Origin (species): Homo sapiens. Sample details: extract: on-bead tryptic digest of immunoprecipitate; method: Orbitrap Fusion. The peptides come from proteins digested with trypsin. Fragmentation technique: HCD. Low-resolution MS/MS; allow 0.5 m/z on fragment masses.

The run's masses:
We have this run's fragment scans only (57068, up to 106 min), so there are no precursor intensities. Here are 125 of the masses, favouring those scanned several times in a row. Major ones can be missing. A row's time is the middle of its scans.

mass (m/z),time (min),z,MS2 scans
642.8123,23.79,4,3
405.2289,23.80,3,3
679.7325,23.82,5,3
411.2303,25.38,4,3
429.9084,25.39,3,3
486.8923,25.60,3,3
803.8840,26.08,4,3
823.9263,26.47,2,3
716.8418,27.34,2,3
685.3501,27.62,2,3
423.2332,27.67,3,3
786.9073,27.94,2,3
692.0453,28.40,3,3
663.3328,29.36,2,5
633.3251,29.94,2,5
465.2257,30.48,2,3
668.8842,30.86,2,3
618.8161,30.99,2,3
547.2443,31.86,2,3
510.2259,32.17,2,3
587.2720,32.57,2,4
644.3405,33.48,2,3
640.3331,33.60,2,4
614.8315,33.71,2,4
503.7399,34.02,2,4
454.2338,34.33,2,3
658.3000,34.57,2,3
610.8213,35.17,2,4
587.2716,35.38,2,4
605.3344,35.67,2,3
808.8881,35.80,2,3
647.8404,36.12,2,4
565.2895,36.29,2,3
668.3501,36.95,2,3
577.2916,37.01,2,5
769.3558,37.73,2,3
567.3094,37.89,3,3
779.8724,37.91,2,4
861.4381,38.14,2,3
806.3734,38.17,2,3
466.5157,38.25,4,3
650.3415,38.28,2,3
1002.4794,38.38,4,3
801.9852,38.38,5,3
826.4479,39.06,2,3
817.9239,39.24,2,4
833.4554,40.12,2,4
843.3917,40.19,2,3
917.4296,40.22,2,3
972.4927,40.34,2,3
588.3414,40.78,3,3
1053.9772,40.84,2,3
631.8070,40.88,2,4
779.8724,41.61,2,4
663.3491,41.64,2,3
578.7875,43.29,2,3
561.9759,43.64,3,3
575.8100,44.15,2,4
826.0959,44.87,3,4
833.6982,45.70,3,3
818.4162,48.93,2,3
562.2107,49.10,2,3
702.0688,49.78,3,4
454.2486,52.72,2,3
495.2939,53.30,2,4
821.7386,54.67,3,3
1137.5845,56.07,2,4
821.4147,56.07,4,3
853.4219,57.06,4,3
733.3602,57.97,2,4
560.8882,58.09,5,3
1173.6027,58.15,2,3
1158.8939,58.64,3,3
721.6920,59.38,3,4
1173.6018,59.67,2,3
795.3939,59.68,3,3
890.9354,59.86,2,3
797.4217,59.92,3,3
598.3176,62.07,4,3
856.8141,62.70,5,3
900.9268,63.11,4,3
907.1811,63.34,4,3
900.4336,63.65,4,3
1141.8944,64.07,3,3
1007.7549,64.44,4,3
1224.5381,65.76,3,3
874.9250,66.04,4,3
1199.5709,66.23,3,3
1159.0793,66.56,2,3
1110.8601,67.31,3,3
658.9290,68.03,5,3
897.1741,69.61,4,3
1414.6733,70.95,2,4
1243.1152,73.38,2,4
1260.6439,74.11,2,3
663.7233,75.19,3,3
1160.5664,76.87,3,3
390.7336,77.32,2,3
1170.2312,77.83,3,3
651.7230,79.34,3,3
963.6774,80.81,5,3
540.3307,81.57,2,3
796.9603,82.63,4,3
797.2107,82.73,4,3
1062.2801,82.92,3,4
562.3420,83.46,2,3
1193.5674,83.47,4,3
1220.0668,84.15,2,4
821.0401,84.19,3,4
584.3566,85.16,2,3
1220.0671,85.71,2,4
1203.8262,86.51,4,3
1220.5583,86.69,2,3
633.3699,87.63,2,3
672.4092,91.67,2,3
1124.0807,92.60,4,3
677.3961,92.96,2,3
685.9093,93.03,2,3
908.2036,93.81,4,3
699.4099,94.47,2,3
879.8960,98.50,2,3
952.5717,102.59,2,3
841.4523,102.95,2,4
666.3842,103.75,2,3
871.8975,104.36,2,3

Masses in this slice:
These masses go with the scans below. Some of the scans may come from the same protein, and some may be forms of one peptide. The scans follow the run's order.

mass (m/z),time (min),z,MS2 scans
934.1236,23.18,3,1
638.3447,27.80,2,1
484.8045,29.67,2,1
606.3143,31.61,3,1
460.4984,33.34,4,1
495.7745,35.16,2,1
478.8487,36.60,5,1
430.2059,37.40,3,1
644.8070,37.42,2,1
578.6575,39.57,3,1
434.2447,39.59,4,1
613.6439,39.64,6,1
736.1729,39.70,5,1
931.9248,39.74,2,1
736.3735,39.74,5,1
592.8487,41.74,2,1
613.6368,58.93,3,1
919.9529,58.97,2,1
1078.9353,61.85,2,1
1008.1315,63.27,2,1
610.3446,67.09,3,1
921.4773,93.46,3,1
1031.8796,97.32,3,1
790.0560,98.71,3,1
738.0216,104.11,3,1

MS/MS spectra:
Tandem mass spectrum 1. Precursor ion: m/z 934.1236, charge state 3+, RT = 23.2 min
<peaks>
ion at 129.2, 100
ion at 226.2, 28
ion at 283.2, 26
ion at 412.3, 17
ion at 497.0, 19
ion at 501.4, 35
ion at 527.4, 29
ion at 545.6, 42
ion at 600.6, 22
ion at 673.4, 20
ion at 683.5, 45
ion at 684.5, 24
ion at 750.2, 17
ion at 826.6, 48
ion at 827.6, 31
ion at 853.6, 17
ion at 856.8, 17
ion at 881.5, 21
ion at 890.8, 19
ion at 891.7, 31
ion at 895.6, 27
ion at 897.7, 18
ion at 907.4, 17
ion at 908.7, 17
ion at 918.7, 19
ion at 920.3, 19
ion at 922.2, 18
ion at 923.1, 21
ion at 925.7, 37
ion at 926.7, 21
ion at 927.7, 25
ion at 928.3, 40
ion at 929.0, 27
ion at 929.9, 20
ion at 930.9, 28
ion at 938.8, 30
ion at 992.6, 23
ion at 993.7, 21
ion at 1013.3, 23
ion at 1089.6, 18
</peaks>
Possible sequences: {"KHVTTAEGTPGTTDQEGPPPDGPPEKR as its M+1 isotope": 0.80, "KHVTTAEGTPGTTDQ(+0.98)EGPPPDGPPEKR": 0.05}
Peaks accounted for, assuming the first:
- 497.0: y9²⁺
- 545.6: y10²⁺
- 683.5: y6
- 684.5: y6 13C
- 895.6: y8
- 897.7: a9
- 907.4: b9-H2O
- 908.7: b9-NH3
- 925.7: b9
- 926.7: b9 13C
- 929.0: y18-H2O²⁺
- 992.6: y9
- 1089.6: y10

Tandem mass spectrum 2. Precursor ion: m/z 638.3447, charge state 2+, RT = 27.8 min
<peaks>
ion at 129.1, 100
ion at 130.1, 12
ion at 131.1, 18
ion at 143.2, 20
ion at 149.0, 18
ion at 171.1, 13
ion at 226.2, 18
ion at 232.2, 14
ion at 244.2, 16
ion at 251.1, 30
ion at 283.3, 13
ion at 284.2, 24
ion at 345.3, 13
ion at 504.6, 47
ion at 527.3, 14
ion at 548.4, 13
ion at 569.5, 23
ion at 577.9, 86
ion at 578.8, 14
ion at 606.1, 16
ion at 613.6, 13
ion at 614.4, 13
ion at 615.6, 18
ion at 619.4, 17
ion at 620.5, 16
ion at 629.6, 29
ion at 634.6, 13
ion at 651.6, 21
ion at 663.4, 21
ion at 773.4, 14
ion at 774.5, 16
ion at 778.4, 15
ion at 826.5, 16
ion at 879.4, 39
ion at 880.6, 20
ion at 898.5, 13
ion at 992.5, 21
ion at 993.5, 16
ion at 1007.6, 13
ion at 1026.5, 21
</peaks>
Possible sequences: {"GILLTDGSEKDK": 0.99}
Peaks accounted for:
- 129.1: y1-H2O
- 143.2: a2
- 171.1: b2
- 244.2: y2-H2O
- 284.2: b3
- 629.6: prec-H2O²⁺
- 663.4: y6
- 778.4: y7
- 879.4: y8
- 880.6: y8 13C
- 992.5: y9
- 993.5: y9 13C

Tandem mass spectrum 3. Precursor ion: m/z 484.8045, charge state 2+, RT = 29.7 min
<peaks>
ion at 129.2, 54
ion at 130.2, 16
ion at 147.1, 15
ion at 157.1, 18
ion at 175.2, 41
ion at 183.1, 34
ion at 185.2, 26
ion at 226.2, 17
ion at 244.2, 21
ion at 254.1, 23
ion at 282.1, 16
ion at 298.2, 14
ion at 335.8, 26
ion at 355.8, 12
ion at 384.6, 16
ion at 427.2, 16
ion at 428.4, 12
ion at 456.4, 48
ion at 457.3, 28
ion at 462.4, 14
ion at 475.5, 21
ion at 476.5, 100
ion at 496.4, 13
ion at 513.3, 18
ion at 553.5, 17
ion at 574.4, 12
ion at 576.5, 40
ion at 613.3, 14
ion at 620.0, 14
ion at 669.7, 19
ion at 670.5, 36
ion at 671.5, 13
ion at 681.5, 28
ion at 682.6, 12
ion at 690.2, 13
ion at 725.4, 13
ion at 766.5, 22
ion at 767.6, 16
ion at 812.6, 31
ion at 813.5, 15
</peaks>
Possible sequences: {"RSLVPQLR": 0.99}
Peaks accounted for:
- 129.2: a1
- 157.1: y1-H2O
- 175.2: y1
- 226.2: b2-H2O
- 244.2: b2
- 456.4: b4
- 496.4: y4-NH3
- 513.3: y4
- 553.5: b5
- 681.5: b6
- 682.6: b6 13C
- 725.4: y6
- 766.5: a7
- 812.6: y7
- 813.5: y7 13C

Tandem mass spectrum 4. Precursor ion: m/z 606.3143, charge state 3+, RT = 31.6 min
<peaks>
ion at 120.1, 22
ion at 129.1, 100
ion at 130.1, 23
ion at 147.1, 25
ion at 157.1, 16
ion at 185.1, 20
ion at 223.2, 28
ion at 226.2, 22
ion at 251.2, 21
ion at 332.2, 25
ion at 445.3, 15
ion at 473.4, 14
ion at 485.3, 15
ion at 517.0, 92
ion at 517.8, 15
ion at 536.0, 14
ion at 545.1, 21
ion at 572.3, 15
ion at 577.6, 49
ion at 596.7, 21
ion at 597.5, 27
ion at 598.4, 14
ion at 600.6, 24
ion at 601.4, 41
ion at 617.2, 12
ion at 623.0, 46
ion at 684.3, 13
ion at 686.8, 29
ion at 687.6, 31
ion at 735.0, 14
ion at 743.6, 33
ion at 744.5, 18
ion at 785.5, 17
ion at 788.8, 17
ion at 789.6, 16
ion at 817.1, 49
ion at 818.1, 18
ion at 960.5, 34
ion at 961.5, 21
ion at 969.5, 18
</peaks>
Possible sequences: {"SPFLKPDERAPTEMAK": 0.99}
Peaks accounted for:
- 120.1: Imm-F
- 129.1: y1-H2O
- 147.1: y1
- 157.1: a2
- 185.1: b2
- 332.2: b3
- 445.3: b4
- 517.0: y9²⁺
- 536.0: b9²⁺
- 545.1: y14³⁺
- 577.6: y15³⁺
- 600.6: prec-H2O³⁺
- 623.0: y11²⁺
- 686.8: y12²⁺
- 743.6: y13²⁺
- 785.5: b7
- 817.1: y14²⁺

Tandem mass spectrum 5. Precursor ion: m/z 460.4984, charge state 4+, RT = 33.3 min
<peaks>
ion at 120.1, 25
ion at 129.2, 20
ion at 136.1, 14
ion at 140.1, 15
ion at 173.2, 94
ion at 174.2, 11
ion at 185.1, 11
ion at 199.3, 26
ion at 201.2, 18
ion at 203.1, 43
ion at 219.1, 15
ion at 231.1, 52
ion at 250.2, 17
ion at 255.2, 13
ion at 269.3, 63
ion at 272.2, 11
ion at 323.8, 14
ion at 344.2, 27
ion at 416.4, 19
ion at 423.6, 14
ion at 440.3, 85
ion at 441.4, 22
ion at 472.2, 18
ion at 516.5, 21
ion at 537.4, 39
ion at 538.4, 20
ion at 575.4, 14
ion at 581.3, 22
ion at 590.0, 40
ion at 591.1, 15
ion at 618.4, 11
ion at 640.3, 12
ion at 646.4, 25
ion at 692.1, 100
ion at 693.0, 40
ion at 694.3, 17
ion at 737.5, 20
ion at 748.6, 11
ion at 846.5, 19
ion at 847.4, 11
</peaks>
Possible sequences: {"TELLPSRPHAPCPPAPR": 0.90}
Peaks accounted for:
- 203.1: a2
- 231.1: b2
- 255.2: y2-NH3
- 269.3: y5²⁺
- 272.2: y2
- 344.2: b3
- 440.3: y4
- 441.4: y4 13C
- 516.5: b9²⁺
- 537.4: y5
- 640.3: y6
- 692.1: y13²⁺
- 737.5: y7
- 748.6: y14²⁺

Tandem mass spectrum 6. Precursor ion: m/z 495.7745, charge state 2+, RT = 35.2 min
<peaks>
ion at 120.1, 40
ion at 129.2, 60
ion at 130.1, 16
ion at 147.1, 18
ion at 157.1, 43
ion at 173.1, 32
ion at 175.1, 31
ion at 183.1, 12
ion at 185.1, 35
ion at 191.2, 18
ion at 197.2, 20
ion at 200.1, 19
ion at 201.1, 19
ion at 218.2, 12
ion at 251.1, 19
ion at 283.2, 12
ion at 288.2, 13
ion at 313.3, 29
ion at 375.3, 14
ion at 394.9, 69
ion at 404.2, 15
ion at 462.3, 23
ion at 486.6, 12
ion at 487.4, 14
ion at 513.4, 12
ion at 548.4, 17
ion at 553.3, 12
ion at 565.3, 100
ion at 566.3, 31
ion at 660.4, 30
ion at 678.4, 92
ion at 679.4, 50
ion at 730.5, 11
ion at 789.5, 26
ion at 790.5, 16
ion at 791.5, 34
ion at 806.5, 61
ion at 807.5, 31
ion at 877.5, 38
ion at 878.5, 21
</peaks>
Possible sequences: {"LAQICSSIR": 0.90}
Peaks accounted for:
- 157.1: a2
- 175.1: y1
- 185.1: b2
- 283.2: y5²⁺
- 288.2: y2
- 313.3: b3
- 375.3: y3
- 462.3: y4
- 486.6: prec-H2O²⁺
- 565.3: y5
- 566.3: y5 13C
- 678.4: y6
- 679.4: y6 13C
- 789.5: y7-NH3
- 790.5: y7-NH3 13C
- 806.5: y7
- 807.5: y7 13C
- 877.5: y8
- 878.5: y8 13C

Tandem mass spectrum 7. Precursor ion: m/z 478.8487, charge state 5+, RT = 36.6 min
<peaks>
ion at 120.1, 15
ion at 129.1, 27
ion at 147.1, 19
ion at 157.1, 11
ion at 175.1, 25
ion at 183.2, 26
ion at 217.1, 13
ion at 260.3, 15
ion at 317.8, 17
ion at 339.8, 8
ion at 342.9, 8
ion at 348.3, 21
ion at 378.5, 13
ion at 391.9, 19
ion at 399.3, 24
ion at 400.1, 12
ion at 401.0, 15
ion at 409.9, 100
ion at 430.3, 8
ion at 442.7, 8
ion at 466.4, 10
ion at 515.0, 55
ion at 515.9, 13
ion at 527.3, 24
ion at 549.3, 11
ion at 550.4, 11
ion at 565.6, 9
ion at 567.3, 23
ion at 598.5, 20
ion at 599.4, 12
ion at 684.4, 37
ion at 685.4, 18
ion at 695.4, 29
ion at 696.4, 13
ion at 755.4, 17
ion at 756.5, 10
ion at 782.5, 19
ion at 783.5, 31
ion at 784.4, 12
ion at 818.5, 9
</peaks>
Possible sequences: {"SSEAIKESSKFPFGISPAQSHR": 0.90}
Peaks accounted for:
- 120.1: Imm-F
- 147.1: a2
- 157.1: b2-H2O or y1-H2O
- 175.1: y1 or b2
- 348.3: y6²⁺
- 391.9: y7²⁺
- 399.3: y3
- 527.3: y4
- 550.4: y10²⁺
- 695.4: y6
- 696.4: y6 13C
- 782.5: y7

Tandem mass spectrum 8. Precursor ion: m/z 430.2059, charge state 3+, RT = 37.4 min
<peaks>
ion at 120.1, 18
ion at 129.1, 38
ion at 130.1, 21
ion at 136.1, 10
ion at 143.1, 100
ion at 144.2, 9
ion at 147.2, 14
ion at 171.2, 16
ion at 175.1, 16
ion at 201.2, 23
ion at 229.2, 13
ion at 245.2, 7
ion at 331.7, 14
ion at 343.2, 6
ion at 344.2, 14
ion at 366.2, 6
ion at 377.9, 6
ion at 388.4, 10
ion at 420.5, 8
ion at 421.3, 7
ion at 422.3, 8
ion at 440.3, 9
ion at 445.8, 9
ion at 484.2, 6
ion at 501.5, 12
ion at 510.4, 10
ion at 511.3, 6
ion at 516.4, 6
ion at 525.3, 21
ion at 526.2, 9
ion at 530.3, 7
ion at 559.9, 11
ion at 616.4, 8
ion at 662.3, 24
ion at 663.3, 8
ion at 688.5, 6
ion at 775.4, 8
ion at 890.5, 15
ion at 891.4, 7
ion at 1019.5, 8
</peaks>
Possible sequences: {"GIVEDIHCGSMK": 0.90}
Peaks accounted for:
- 129.1: y1-H2O
- 143.1: a2
- 147.2: y1
- 171.2: b2
- 331.7: y6²⁺
- 388.4: y7²⁺
- 422.3: y4
- 445.8: y8²⁺
- 501.5: y9-H2O²⁺
- 510.4: y9²⁺
- 525.3: y5
- 526.2: y5 13C
- 559.9: y10²⁺
- 616.4: y11²⁺
- 662.3: y6
- 663.3: y6 13C
- 775.4: y7
- 890.5: y8
- 891.4: y8 13C
- 1019.5: y9

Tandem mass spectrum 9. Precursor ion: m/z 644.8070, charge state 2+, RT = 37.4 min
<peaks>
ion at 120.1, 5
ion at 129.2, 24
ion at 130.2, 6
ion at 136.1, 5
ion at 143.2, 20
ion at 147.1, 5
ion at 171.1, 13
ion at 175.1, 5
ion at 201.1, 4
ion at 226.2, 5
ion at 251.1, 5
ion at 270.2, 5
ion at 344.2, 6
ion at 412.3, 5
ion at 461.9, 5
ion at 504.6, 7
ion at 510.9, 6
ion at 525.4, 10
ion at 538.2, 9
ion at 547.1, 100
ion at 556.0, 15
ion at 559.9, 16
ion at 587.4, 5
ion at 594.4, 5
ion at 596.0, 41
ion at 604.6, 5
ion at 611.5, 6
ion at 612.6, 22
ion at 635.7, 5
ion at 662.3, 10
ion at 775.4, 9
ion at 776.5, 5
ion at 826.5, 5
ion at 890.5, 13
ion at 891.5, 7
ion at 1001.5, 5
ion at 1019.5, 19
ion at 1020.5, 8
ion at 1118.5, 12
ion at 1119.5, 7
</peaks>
The same neutral mass as scan 8, at another charge and at about the same time. Recurring here: scan 8's b2, y1, y5, y6, y7, y8, y9 and y10²⁺.
Possible sequences: {"GIVEDIHCGSMK": 0.90}
Peaks accounted for:
- 129.2: y1-H2O
- 143.2: a2
- 147.1: y1
- 171.1: b2
- 270.2: b3
- 525.4: y5
- 559.9: y10²⁺
- 662.3: y6
- 775.4: y7
- 776.5: y7 13C
- 890.5: y8
- 891.5: y8 13C
- 1001.5: y9-H2O
- 1019.5: y9
- 1020.5: y9 13C
- 1118.5: y10
- 1119.5: y10 13C

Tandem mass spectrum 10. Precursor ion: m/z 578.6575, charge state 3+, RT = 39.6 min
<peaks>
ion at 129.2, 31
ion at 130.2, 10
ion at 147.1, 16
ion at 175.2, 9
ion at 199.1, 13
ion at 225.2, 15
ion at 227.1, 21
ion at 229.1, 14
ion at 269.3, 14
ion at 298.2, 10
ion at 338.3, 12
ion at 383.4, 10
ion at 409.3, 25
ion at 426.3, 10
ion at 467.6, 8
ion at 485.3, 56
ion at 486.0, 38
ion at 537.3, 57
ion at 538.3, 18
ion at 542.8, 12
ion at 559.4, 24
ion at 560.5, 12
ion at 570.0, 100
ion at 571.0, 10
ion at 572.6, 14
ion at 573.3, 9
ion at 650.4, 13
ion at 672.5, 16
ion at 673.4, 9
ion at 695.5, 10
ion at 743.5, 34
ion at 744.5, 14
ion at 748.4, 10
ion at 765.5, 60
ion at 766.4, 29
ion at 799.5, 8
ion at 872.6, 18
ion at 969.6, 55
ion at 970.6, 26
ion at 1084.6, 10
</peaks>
Possible sequences: {"HSIAQLDPEALGNIKK": 0.99}
Peaks accounted for:
- 129.2: y1-H2O
- 147.1: y1
- 225.2: b2
- 269.3: b5²⁺
- 338.3: b3
- 383.4: b7²⁺
- 409.3: b4
- 485.3: y9²⁺
- 537.3: b5
- 538.3: b5 13C
- 542.8: y10²⁺
- 559.4: y5
- 650.4: b6
- 672.5: y6
- 673.4: y6 13C
- 743.5: y7
- 744.5: y7 13C
- 748.4: b7-NH3
- 765.5: b7
- 766.4: b7 13C
- 872.6: y8
- 969.6: y9
- 970.6: y9 13C
- 1084.6: y10

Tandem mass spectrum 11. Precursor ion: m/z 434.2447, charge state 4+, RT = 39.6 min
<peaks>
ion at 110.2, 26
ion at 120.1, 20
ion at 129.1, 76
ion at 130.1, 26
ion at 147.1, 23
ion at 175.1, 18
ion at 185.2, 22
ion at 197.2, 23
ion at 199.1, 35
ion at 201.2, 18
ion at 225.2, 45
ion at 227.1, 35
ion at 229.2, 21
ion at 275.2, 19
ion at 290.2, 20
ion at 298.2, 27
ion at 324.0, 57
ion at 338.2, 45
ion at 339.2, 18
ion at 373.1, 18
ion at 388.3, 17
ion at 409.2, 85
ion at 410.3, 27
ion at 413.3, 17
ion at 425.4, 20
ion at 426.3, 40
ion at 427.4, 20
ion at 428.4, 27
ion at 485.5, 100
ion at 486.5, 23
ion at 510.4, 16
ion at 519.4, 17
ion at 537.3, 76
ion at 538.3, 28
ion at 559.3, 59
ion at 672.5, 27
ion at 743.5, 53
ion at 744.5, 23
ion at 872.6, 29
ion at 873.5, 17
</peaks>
The same neutral mass as scan 10, in a different charge state and at about the same time. Shared peaks include scan 10's b4, b5, y1, y5, y6, y7, y8 and y9²⁺.
Possible sequences: {"HSIAQLDPEALGNIKK": 0.99}
Peaks accounted for:
- 129.1: y1-H2O
- 147.1: y1
- 197.2: a2
- 225.2: b2
- 275.2: y2
- 324.0: y9³⁺
- 338.2: b3
- 388.3: y3
- 409.2: b4
- 410.3: b4 13C
- 485.5: y9²⁺
- 519.4: b5-H2O
- 537.3: b5
- 538.3: b5 13C
- 559.3: y5
- 672.5: y6
- 743.5: y7
- 744.5: y7 13C
- 872.6: y8
- 873.5: y8 13C

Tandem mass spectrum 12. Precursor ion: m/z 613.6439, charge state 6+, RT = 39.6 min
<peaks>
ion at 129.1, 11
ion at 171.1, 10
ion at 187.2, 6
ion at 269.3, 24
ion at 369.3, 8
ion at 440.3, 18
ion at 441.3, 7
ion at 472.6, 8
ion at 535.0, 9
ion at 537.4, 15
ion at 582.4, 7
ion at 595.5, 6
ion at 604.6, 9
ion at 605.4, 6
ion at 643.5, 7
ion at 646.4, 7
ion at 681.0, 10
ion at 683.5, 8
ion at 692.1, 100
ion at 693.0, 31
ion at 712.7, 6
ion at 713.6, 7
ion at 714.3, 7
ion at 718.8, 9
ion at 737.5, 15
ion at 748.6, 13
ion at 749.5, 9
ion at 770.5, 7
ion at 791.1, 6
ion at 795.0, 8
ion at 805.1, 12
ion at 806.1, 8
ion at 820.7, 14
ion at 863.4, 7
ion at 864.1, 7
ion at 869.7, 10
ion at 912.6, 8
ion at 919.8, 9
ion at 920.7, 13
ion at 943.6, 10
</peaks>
Against scan 5, this peptide measures about 1837.86 Da heavier. Recurring here: that scan's y4, y5, y5²⁺, y7 and y13²⁺.
Possible sequences: {"IGGGDTTEHIQTHFESKTELLPSRPHAPCPPAPR": 0.90}
Peaks accounted for:
- 171.1: b2
- 269.3: y5²⁺
- 369.3: y7²⁺
- 440.3: y4
- 441.3: y4 13C
- 537.4: y5
- 643.5: y12²⁺
- 692.1: y13²⁺
- 737.5: y7
- 805.1: y15²⁺
- 869.7: y16²⁺
- 919.8: b17²⁺ or y17²⁺

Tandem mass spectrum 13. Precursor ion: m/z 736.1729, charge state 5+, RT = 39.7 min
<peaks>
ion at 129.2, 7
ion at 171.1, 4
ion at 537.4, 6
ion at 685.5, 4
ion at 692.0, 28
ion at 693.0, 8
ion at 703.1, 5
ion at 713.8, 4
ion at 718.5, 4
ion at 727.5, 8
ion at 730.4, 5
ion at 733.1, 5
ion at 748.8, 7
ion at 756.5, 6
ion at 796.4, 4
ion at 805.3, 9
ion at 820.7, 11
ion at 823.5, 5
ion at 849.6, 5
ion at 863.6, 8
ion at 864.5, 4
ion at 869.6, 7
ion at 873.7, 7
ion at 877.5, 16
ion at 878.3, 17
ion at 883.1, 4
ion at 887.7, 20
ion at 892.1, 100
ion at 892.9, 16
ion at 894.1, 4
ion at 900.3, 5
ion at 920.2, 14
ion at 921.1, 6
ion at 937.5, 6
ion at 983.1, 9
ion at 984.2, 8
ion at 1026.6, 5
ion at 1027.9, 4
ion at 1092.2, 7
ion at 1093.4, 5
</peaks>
Same neutral mass as scan 12, in a different charge state and at about the same time. Shared peaks include scan 12's b2, y5, y13²⁺, y15²⁺ and y16²⁺.
Possible sequences: {"IGGGDTTEHIQTHFESKTELLPSRPHAPCPPAPR": 0.90}
Peaks accounted for:
- 171.1: b2
- 537.4: y5
- 685.5: y19³⁺
- 692.0: y13²⁺
- 805.3: y15²⁺
- 869.6: y16²⁺
- 920.2: y17²⁺ or b17²⁺
- 983.1: y26³⁺
- 1027.9: y19²⁺

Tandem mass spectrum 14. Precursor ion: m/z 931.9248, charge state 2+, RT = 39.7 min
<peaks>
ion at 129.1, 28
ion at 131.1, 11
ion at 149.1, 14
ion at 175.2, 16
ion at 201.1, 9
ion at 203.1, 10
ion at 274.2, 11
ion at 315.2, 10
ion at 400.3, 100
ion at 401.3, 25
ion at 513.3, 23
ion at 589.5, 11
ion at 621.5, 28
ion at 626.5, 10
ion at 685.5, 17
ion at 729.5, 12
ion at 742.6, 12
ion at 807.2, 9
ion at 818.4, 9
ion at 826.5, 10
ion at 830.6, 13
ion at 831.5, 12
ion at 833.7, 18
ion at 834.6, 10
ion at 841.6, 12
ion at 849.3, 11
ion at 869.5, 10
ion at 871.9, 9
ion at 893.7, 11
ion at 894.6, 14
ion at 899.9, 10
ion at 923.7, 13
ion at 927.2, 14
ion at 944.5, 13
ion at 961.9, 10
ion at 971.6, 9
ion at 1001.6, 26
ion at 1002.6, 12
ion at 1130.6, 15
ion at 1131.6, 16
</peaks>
Possible sequences: {"MAAENSEEGNTCIIPQR": 0.90}
Peaks accounted for:
- 175.2: y1 or a2
- 203.1: b2
- 274.2: b3
- 400.3: y3
- 401.3: y3 13C
- 513.3: y4
- 621.5: y11-H2O²⁺
- 626.5: y5
- 729.5: y6
- 830.6: y7
- 944.5: y8
- 1001.6: y9
- 1002.6: y9 13C
- 1130.6: y10

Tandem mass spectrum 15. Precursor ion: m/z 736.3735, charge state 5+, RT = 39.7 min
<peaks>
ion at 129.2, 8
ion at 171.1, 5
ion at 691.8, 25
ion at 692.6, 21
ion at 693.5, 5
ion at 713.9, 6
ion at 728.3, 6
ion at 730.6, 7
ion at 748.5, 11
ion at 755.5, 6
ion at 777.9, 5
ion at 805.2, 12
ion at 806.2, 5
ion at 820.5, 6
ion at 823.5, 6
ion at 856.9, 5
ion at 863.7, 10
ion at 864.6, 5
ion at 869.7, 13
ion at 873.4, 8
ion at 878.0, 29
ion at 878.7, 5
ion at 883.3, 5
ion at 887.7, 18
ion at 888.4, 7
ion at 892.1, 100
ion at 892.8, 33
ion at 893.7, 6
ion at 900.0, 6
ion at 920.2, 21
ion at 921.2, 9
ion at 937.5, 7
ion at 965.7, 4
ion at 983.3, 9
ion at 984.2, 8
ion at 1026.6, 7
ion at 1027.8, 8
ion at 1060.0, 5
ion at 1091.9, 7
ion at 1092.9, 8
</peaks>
Possible sequences: {"IGGGDTTEHIQTHFESKTELLPSRPHAPCPPAPR as its M+1 isotope": 0.90}
Peaks accounted for:
- 171.1: b2
- 691.8: y13²⁺
- 805.2: y15²⁺
- 856.9: y23³⁺
- 869.7: y16²⁺
- 920.2: y17²⁺ or b17²⁺
- 1027.8: y19²⁺

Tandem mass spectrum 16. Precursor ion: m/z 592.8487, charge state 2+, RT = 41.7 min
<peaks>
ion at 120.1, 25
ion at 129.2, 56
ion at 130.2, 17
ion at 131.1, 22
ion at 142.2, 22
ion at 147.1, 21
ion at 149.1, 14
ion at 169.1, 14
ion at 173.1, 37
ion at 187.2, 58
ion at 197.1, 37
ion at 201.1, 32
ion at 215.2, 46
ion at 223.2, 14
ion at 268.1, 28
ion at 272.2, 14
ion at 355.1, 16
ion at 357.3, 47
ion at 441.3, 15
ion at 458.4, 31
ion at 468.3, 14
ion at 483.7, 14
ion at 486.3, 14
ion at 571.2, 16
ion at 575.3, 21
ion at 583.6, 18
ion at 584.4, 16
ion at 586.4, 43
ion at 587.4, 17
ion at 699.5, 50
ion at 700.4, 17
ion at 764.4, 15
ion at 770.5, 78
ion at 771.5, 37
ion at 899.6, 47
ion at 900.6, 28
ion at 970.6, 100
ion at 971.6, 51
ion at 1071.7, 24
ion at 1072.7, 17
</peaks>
Possible sequences: {"LTAEAIQTPLK": 0.99}
Peaks accounted for:
- 129.2: y1-H2O
- 147.1: y1
- 187.2: a2
- 197.1: b2-H2O
- 215.2: b2
- 268.1: b3-H2O
- 357.3: y3
- 441.3: y4-NH3 or y8-H2O²⁺
- 458.4: y4
- 468.3: b5-H2O
- 486.3: b5
- 586.4: y5
- 587.4: y5 13C
- 699.5: y6
- 700.4: y6 13C
- 770.5: y7
- 771.5: y7 13C
- 899.6: y8
- 900.6: y8 13C
- 970.6: y9
- 971.6: y9 13C
- 1071.7: y10
- 1072.7: y10 13C

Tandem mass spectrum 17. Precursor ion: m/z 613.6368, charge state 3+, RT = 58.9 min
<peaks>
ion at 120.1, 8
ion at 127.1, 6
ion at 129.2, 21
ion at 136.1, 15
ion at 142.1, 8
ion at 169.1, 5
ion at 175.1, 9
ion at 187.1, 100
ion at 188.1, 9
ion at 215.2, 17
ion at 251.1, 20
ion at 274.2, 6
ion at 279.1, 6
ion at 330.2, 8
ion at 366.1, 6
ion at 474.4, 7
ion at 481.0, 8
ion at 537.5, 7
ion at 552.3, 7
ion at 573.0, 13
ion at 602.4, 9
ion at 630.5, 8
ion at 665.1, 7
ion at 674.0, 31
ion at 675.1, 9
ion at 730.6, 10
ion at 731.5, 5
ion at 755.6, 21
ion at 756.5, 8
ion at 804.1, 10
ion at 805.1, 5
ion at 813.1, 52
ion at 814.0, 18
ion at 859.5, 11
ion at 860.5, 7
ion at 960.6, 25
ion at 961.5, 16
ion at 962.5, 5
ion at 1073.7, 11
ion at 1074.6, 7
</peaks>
Possible sequences: {"DVDYSDALTEKQWLR": 0.99}
Peaks accounted for:
- 136.1: Imm-Y
- 175.1: y1
- 187.1: a2
- 215.2: b2
- 330.2: b3
- 474.4: y3
- 481.0: y7²⁺
- 537.5: y8²⁺
- 552.3: a5
- 573.0: y9²⁺
- 602.4: y4
- 630.5: y10²⁺
- 665.1: y11-H2O²⁺
- 674.0: y11²⁺
- 730.6: y5
- 731.5: y5 13C
- 755.6: y12²⁺
- 804.1: y13-H2O²⁺
- 813.1: y13²⁺
- 859.5: y6
- 860.5: y6 13C
- 960.6: y7
- 961.5: y7 13C
- 1073.7: y8
- 1074.6: y8 13C

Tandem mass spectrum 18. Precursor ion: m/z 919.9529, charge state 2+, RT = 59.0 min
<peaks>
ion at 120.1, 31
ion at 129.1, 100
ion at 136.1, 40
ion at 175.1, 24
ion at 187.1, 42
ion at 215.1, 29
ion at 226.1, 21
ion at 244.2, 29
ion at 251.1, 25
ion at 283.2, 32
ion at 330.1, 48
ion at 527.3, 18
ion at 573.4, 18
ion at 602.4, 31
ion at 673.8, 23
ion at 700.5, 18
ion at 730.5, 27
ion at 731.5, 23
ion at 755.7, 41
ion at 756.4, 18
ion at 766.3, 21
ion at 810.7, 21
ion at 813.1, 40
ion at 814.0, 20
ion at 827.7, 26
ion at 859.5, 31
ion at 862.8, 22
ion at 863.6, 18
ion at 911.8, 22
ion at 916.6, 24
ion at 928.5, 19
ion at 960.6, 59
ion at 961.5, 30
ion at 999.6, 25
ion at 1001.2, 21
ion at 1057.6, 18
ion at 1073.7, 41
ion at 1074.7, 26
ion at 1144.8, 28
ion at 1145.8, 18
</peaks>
Same neutral mass as scan 17, in a different charge state and at about the same time. The peaks in common include that scan's y1, y4, y5, y6, y7, y8, y12²⁺ and y13²⁺.
Possible sequences: {"DVDYSDALTEKQWLR": 0.99}
Peaks accounted for:
- 136.1: Imm-Y
- 175.1: y1
- 187.1: a2
- 215.1: b2
- 330.1: b3
- 602.4: y4
- 730.5: y5
- 755.7: y12²⁺
- 766.3: b7
- 813.1: y13²⁺
- 859.5: y6
- 862.8: y14²⁺
- 960.6: y7
- 961.5: y7 13C
- 1073.7: y8
- 1074.7: y8 13C
- 1144.8: y9
- 1145.8: y9 13C

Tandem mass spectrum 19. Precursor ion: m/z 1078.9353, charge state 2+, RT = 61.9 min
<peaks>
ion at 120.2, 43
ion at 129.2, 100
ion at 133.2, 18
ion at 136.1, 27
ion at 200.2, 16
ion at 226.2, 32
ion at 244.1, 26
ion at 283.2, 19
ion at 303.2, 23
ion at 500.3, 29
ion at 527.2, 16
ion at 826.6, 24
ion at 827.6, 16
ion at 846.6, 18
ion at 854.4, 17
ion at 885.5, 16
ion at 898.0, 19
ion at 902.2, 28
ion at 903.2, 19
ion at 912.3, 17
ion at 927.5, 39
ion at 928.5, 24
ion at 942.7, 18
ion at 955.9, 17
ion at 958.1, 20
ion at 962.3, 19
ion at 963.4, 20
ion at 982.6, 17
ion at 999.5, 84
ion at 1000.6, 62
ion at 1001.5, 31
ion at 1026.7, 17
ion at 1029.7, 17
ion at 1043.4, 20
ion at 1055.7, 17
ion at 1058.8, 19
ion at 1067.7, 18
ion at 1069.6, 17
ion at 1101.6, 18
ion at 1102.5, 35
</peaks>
Possible sequences: unassigned

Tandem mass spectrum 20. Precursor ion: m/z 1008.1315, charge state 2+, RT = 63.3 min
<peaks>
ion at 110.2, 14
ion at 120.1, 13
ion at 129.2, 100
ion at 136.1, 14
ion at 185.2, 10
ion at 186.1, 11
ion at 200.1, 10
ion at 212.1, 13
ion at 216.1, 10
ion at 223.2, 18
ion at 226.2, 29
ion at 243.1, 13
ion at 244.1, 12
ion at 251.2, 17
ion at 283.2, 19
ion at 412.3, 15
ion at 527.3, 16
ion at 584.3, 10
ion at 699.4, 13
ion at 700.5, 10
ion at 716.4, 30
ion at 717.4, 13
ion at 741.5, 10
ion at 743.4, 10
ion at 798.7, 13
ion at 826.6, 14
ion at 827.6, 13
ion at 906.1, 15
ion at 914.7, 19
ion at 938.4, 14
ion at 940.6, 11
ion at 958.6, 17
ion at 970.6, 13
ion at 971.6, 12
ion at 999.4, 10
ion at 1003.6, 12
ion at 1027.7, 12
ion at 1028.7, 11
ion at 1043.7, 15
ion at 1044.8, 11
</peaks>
Possible sequences: no confident match

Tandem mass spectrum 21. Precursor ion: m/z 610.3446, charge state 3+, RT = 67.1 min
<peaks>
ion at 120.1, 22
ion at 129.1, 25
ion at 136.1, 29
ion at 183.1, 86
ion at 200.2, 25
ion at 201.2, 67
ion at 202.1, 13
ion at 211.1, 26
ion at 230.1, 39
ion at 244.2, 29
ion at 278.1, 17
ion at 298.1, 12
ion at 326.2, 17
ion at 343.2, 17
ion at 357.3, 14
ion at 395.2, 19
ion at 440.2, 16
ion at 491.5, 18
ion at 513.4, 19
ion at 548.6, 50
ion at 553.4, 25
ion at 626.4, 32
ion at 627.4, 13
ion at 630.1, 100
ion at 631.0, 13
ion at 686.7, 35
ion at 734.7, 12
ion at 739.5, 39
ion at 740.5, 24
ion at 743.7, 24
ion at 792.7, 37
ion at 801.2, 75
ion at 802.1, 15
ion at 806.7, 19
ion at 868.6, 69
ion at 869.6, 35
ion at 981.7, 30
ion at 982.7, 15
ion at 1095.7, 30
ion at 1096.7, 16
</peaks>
Possible sequences: {"EVDNLYNIEILRLPK": 0.99}
Peaks accounted for:
- 129.1: y1-H2O
- 136.1: Imm-Y
- 201.2: a2
- 211.1: b2-H2O
- 244.2: y2
- 326.2: b3-H2O
- 357.3: y3
- 440.2: b4-H2O
- 491.5: y8²⁺
- 513.4: y4
- 548.6: y9²⁺
- 626.4: y5
- 627.4: y5 13C
- 630.1: y10²⁺
- 686.7: y11²⁺
- 734.7: y12-H2O²⁺
- 739.5: y6
- 740.5: y6 13C
- 743.7: y12²⁺
- 801.2: y13²⁺
- 868.6: y7
- 869.6: y7 13C
- 981.7: y8
- 982.7: y8 13C
- 1095.7: y9
- 1096.7: y9 13C

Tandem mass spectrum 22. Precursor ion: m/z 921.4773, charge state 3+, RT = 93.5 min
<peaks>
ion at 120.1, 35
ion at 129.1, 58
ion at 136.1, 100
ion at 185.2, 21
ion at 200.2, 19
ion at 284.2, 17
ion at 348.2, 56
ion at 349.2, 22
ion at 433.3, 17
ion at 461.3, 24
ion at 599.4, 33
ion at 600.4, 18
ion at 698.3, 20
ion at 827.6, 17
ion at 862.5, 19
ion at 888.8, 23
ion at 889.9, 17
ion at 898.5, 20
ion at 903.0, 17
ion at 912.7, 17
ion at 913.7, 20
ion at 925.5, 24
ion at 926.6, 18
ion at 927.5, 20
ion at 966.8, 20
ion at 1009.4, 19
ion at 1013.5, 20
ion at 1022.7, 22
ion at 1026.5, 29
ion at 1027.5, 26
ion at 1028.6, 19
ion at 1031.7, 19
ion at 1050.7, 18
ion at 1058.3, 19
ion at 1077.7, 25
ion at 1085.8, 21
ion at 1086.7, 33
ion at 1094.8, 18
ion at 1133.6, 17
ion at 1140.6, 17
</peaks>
Possible sequences: {"LAYLLQQTDEYVANLTN(+0.98)LVWEHK": 0.40, "LAYLLQQTDEYVANLTNLVWEHK as its M+1 isotope": 0.20, "LAYLLQQTDEYVAN(+0.98)LTNLVWEHK": 0.15, "LAYLLQQ(+0.98)TDEYVANLTNLVWEHK": 0.05, "none of these": 0.20}
Peaks accounted for, assuming the first:
- 129.1: y1-H2O
- 136.1: Imm-Y
- 185.2: b2
- 284.2: y2
- 348.2: b3
- 461.3: b4
- 599.4: y4
- 698.3: y5
- 1027.5: y8
- 1140.6: y9

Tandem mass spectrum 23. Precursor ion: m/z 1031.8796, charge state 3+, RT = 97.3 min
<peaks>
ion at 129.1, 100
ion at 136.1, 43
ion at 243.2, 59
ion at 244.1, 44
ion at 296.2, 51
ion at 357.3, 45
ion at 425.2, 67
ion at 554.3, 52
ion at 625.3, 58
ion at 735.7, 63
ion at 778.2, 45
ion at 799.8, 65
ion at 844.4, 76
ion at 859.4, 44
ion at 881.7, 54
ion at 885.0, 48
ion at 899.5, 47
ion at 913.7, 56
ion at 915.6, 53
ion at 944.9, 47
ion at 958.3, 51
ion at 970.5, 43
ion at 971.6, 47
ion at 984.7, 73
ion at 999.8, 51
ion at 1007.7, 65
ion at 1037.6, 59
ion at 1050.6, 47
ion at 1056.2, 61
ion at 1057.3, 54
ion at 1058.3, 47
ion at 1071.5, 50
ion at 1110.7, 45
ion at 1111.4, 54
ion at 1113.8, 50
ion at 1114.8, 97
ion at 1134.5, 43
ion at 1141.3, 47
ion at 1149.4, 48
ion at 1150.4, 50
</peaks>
Against scan 16, the neutral mass is about 1908.93 Da heavier. The peaks in common include scan 16's y3, y8, y9 and y10.
Possible sequences: {"(-17.03)-QALEEAATADLDITEINKLTAEAIQTPLK": 0.90}
Peaks accounted for:
- 129.1: y1-H2O
- 296.2: b3
- 357.3: y3
- 425.2: b4
- 554.3: b5
- 625.3: b6
- 778.2: b15²⁺
- 899.5: y8
- 970.5: y9
- 999.8: y18²⁺
- 1056.2: y19²⁺
- 1071.5: y10
- 1113.8: y20²⁺
- 1149.4: y21²⁺

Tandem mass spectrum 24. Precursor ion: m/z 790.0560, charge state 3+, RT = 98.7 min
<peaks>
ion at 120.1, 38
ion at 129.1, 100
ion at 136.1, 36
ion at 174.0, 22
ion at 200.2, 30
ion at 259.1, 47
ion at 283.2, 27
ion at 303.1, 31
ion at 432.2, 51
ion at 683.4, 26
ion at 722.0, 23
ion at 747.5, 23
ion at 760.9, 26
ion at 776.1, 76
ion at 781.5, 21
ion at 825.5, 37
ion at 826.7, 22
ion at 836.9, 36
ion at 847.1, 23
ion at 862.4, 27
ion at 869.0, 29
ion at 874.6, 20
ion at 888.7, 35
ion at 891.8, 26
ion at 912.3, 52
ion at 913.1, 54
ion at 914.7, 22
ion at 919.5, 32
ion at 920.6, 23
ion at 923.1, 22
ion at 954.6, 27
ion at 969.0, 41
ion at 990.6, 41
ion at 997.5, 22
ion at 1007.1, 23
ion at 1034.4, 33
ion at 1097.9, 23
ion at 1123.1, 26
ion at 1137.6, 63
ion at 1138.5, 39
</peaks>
Possible sequences: {"[+42.0106]-MEELSSVGEQVFAAECILSKR": 0.90}
Peaks accounted for:
- 120.1: Imm-F
- 174.0: b1
- 303.1: b2
- 432.2: b3
- 747.5: y13²⁺
- 760.9: b14²⁺
- 776.1: y14²⁺
- 825.5: y15²⁺ or b15²⁺
- 869.0: y16²⁺
- 912.3: y17²⁺
- 919.5: y8
- 920.6: y8 13C
- 969.0: y18²⁺
- 990.6: y9
- 1097.9: b20²⁺ or y20²⁺
- 1137.6: y10
- 1138.5: y10 13C

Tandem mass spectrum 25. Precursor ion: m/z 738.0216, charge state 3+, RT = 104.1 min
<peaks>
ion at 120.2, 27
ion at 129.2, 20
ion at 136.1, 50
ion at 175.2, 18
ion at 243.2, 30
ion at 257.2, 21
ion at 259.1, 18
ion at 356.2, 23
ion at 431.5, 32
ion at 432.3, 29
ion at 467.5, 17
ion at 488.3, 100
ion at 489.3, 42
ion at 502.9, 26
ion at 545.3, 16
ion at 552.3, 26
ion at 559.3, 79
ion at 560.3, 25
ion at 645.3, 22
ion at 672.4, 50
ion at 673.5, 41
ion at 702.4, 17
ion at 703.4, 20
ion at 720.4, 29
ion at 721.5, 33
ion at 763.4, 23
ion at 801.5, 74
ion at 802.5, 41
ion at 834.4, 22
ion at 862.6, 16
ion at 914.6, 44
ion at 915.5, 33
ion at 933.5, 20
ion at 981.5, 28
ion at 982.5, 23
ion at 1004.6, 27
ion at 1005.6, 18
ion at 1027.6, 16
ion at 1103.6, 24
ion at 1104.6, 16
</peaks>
Possible sequences: {"[+42.0106]-MEELSSVGEQVFAAECILSK": 0.90}
Peaks accounted for:
- 120.2: Imm-F
- 129.2: y1-H2O
- 502.9: b9²⁺
- 545.3: b4 or y5-H2O
- 763.4: y7
- 834.4: y8 or y16²⁺
- 933.5: b17²⁺
- 981.5: y9
- 982.5: y9 13C
- 1004.6: b9
- 1005.6: b9 13C

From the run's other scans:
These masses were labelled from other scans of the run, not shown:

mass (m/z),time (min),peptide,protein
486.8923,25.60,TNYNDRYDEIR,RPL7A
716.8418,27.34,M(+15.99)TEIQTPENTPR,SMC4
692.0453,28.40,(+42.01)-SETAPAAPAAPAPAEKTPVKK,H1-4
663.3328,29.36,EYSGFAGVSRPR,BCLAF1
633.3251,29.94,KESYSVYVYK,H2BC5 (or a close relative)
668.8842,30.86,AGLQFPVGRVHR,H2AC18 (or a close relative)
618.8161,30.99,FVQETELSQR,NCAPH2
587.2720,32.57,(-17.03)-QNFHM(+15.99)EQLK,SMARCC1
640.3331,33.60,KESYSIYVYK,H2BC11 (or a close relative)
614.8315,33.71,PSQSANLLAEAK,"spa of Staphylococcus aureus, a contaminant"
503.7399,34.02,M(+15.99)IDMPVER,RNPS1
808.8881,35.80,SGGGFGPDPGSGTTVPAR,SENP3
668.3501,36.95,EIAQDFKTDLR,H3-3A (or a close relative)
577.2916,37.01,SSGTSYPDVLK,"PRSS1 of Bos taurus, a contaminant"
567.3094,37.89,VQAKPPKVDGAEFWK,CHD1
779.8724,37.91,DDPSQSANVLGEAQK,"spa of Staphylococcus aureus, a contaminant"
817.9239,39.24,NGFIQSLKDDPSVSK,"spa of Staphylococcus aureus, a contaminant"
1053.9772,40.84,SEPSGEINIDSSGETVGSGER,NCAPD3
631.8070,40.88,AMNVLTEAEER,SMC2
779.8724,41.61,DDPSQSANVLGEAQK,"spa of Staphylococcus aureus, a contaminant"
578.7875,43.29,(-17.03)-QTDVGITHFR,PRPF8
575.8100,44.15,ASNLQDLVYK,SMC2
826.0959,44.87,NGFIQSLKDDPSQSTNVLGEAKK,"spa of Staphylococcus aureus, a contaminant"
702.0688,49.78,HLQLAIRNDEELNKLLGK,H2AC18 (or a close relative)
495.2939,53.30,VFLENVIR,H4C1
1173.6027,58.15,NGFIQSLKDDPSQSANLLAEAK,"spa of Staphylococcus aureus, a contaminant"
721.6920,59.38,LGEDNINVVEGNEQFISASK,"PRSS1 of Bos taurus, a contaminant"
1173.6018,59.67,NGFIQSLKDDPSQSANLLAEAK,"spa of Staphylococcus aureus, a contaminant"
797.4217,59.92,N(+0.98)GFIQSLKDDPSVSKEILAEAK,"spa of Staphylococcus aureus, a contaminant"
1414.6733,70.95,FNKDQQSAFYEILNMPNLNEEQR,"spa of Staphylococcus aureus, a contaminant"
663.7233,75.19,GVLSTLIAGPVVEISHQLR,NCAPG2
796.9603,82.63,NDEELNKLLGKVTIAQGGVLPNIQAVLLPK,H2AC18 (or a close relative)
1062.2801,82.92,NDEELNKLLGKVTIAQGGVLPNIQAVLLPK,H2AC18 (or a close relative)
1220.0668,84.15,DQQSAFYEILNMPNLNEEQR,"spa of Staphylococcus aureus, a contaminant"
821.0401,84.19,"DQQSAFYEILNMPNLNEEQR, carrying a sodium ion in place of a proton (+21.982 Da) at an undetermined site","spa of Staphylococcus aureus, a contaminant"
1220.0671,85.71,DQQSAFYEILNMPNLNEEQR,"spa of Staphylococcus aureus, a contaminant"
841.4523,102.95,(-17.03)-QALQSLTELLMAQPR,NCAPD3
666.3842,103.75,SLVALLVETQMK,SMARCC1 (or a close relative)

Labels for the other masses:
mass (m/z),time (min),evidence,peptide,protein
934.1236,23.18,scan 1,KHVTTAEGTPGTTDQEGPPPDGPPEKR as its M+1 isotope (uncertain),ARID1A
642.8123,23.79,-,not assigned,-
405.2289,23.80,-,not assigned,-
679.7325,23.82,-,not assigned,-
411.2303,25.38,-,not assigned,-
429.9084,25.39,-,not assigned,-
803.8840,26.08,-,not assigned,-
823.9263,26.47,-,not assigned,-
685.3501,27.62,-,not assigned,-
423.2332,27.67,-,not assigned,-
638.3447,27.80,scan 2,GILLTDGSEKDK,SMARCA2
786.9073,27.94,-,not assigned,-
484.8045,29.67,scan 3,RSLVPQLR,SMARCA2
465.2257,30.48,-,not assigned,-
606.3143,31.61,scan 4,SPFLKPDERAPTEMAK,SCAF1
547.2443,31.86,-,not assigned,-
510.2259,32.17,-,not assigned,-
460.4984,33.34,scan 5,TELLPSRPHAPCPPAPR,ARID1A
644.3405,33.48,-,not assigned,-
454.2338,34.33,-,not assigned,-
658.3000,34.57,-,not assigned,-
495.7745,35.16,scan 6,LAQICSSIR,CDCA8
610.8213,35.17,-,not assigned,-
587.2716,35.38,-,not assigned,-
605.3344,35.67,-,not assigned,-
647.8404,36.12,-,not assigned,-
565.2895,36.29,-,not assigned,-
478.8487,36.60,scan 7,SSEAIKESSKFPFGISPAQSHR,ARID1A
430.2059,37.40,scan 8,GIVEDIHCGSMK,SMARCA2
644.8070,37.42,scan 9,GIVEDIHCGSMK,SMARCA2
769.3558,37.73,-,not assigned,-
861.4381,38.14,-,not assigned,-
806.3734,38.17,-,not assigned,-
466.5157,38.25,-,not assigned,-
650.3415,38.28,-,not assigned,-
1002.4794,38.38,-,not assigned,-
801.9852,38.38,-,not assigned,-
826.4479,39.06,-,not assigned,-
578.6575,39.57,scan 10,HSIAQLDPEALGNIKK,CDCA8
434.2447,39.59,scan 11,HSIAQLDPEALGNIKK,CDCA8
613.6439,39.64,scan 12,IGGGDTTEHIQTHFESKTELLPSRPHAPCPPAPR,ARID1A
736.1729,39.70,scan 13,IGGGDTTEHIQTHFESKTELLPSRPHAPCPPAPR,ARID1A
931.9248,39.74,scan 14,MAAENSEEGNTCIIPQR,LCOR
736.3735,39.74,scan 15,IGGGDTTEHIQTHFESKTELLPSRPHAPCPPAPR as its M+1 isotope,ARID1A
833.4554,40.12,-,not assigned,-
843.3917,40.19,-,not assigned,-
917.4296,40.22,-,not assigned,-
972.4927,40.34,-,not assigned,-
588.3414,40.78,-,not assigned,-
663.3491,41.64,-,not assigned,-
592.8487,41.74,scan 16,LTAEAIQTPLK,CDCA8
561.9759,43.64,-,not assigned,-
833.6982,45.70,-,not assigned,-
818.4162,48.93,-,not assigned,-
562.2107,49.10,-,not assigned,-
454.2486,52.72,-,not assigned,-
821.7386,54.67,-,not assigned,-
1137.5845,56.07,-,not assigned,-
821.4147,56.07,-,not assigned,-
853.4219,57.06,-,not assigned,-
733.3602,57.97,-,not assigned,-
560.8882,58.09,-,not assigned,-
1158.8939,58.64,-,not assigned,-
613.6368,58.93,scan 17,DVDYSDALTEKQWLR,SMARCA2
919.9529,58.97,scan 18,DVDYSDALTEKQWLR,SMARCA2
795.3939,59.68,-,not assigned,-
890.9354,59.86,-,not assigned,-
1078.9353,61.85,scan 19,not assigned,-
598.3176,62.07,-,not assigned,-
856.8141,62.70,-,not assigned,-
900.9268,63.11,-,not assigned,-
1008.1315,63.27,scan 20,not assigned,-
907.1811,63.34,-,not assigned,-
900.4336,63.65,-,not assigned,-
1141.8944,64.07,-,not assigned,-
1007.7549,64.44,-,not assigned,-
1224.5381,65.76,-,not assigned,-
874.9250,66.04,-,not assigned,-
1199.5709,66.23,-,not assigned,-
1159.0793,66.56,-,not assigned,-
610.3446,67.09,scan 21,EVDNLYNIEILRLPK,CDCA8
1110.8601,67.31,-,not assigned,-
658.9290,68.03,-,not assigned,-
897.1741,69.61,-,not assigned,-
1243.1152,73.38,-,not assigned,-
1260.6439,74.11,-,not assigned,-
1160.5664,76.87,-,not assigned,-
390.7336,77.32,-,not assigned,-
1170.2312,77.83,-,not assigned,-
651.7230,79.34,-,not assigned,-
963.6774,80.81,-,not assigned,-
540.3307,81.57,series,"likely an ethoxylated polymer, one of a series 44.026 Da apart in neutral mass",-
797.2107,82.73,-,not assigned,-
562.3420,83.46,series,"likely an ethoxylated polymer, one of a series 44.026 Da apart in neutral mass",-
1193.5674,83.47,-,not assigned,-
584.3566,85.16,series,"likely an ethoxylated polymer, one of a series 44.026 Da apart in neutral mass",-
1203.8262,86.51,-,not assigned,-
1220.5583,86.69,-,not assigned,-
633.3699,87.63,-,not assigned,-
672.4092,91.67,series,"likely an ethoxylated polymer, one of a series 44.026 Da apart in neutral mass",-
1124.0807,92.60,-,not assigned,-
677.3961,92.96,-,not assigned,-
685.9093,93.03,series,"likely an ethoxylated polymer, one of a series 44.026 Da apart in neutral mass",-
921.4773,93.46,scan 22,LAYLLQQTDEYVANLTN(+0.98)LVWEHK (modification uncertain),SMARCA2
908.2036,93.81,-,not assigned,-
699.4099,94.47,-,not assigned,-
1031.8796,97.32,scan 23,(-17.03)-QALEEAATADLDITEINKLTAEAIQTPLK,CDCA8
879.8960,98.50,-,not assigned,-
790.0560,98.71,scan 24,[+42.0106]-MEELSSVGEQVFAAECILSKR,CBX2
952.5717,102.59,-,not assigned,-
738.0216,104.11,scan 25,[+42.0106]-MEELSSVGEQVFAAECILSK,CBX2
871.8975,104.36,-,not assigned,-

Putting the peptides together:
- Scans 1, 5, 7, 12, 13 and 15: 4 peptides of AT-rich interactive domain-containing protein 1A (ARID1A, O14497). These scans cover residues 1846-1906 and 1929-1950 of its 2285 residues.
- Scans 2, 3, 8, 9, 17, 18 and 22: 5 peptides of SWI/SNF-related matrix-associated actin-dependent regulator of chromatin subfamily A member 2 (SMARCA2, P51531). These scans cover residues 84-95, 526-548, 812-819, 985-996 and 1313-1327 of its 1590 residues.
- Scans 6, 10, 11, 16, 21 and 23: 5 peptides of Borealin (CDCA8, Q53HL2). These scans cover residues 49-63, 81-109, 249-264 and 269-277 of its 280 residues.
- Scans 24 and 25: 2 peptides of Chromobox protein homolog 2 (CBX2, Q14781). These scans cover residues 1-21 of its 532 residues.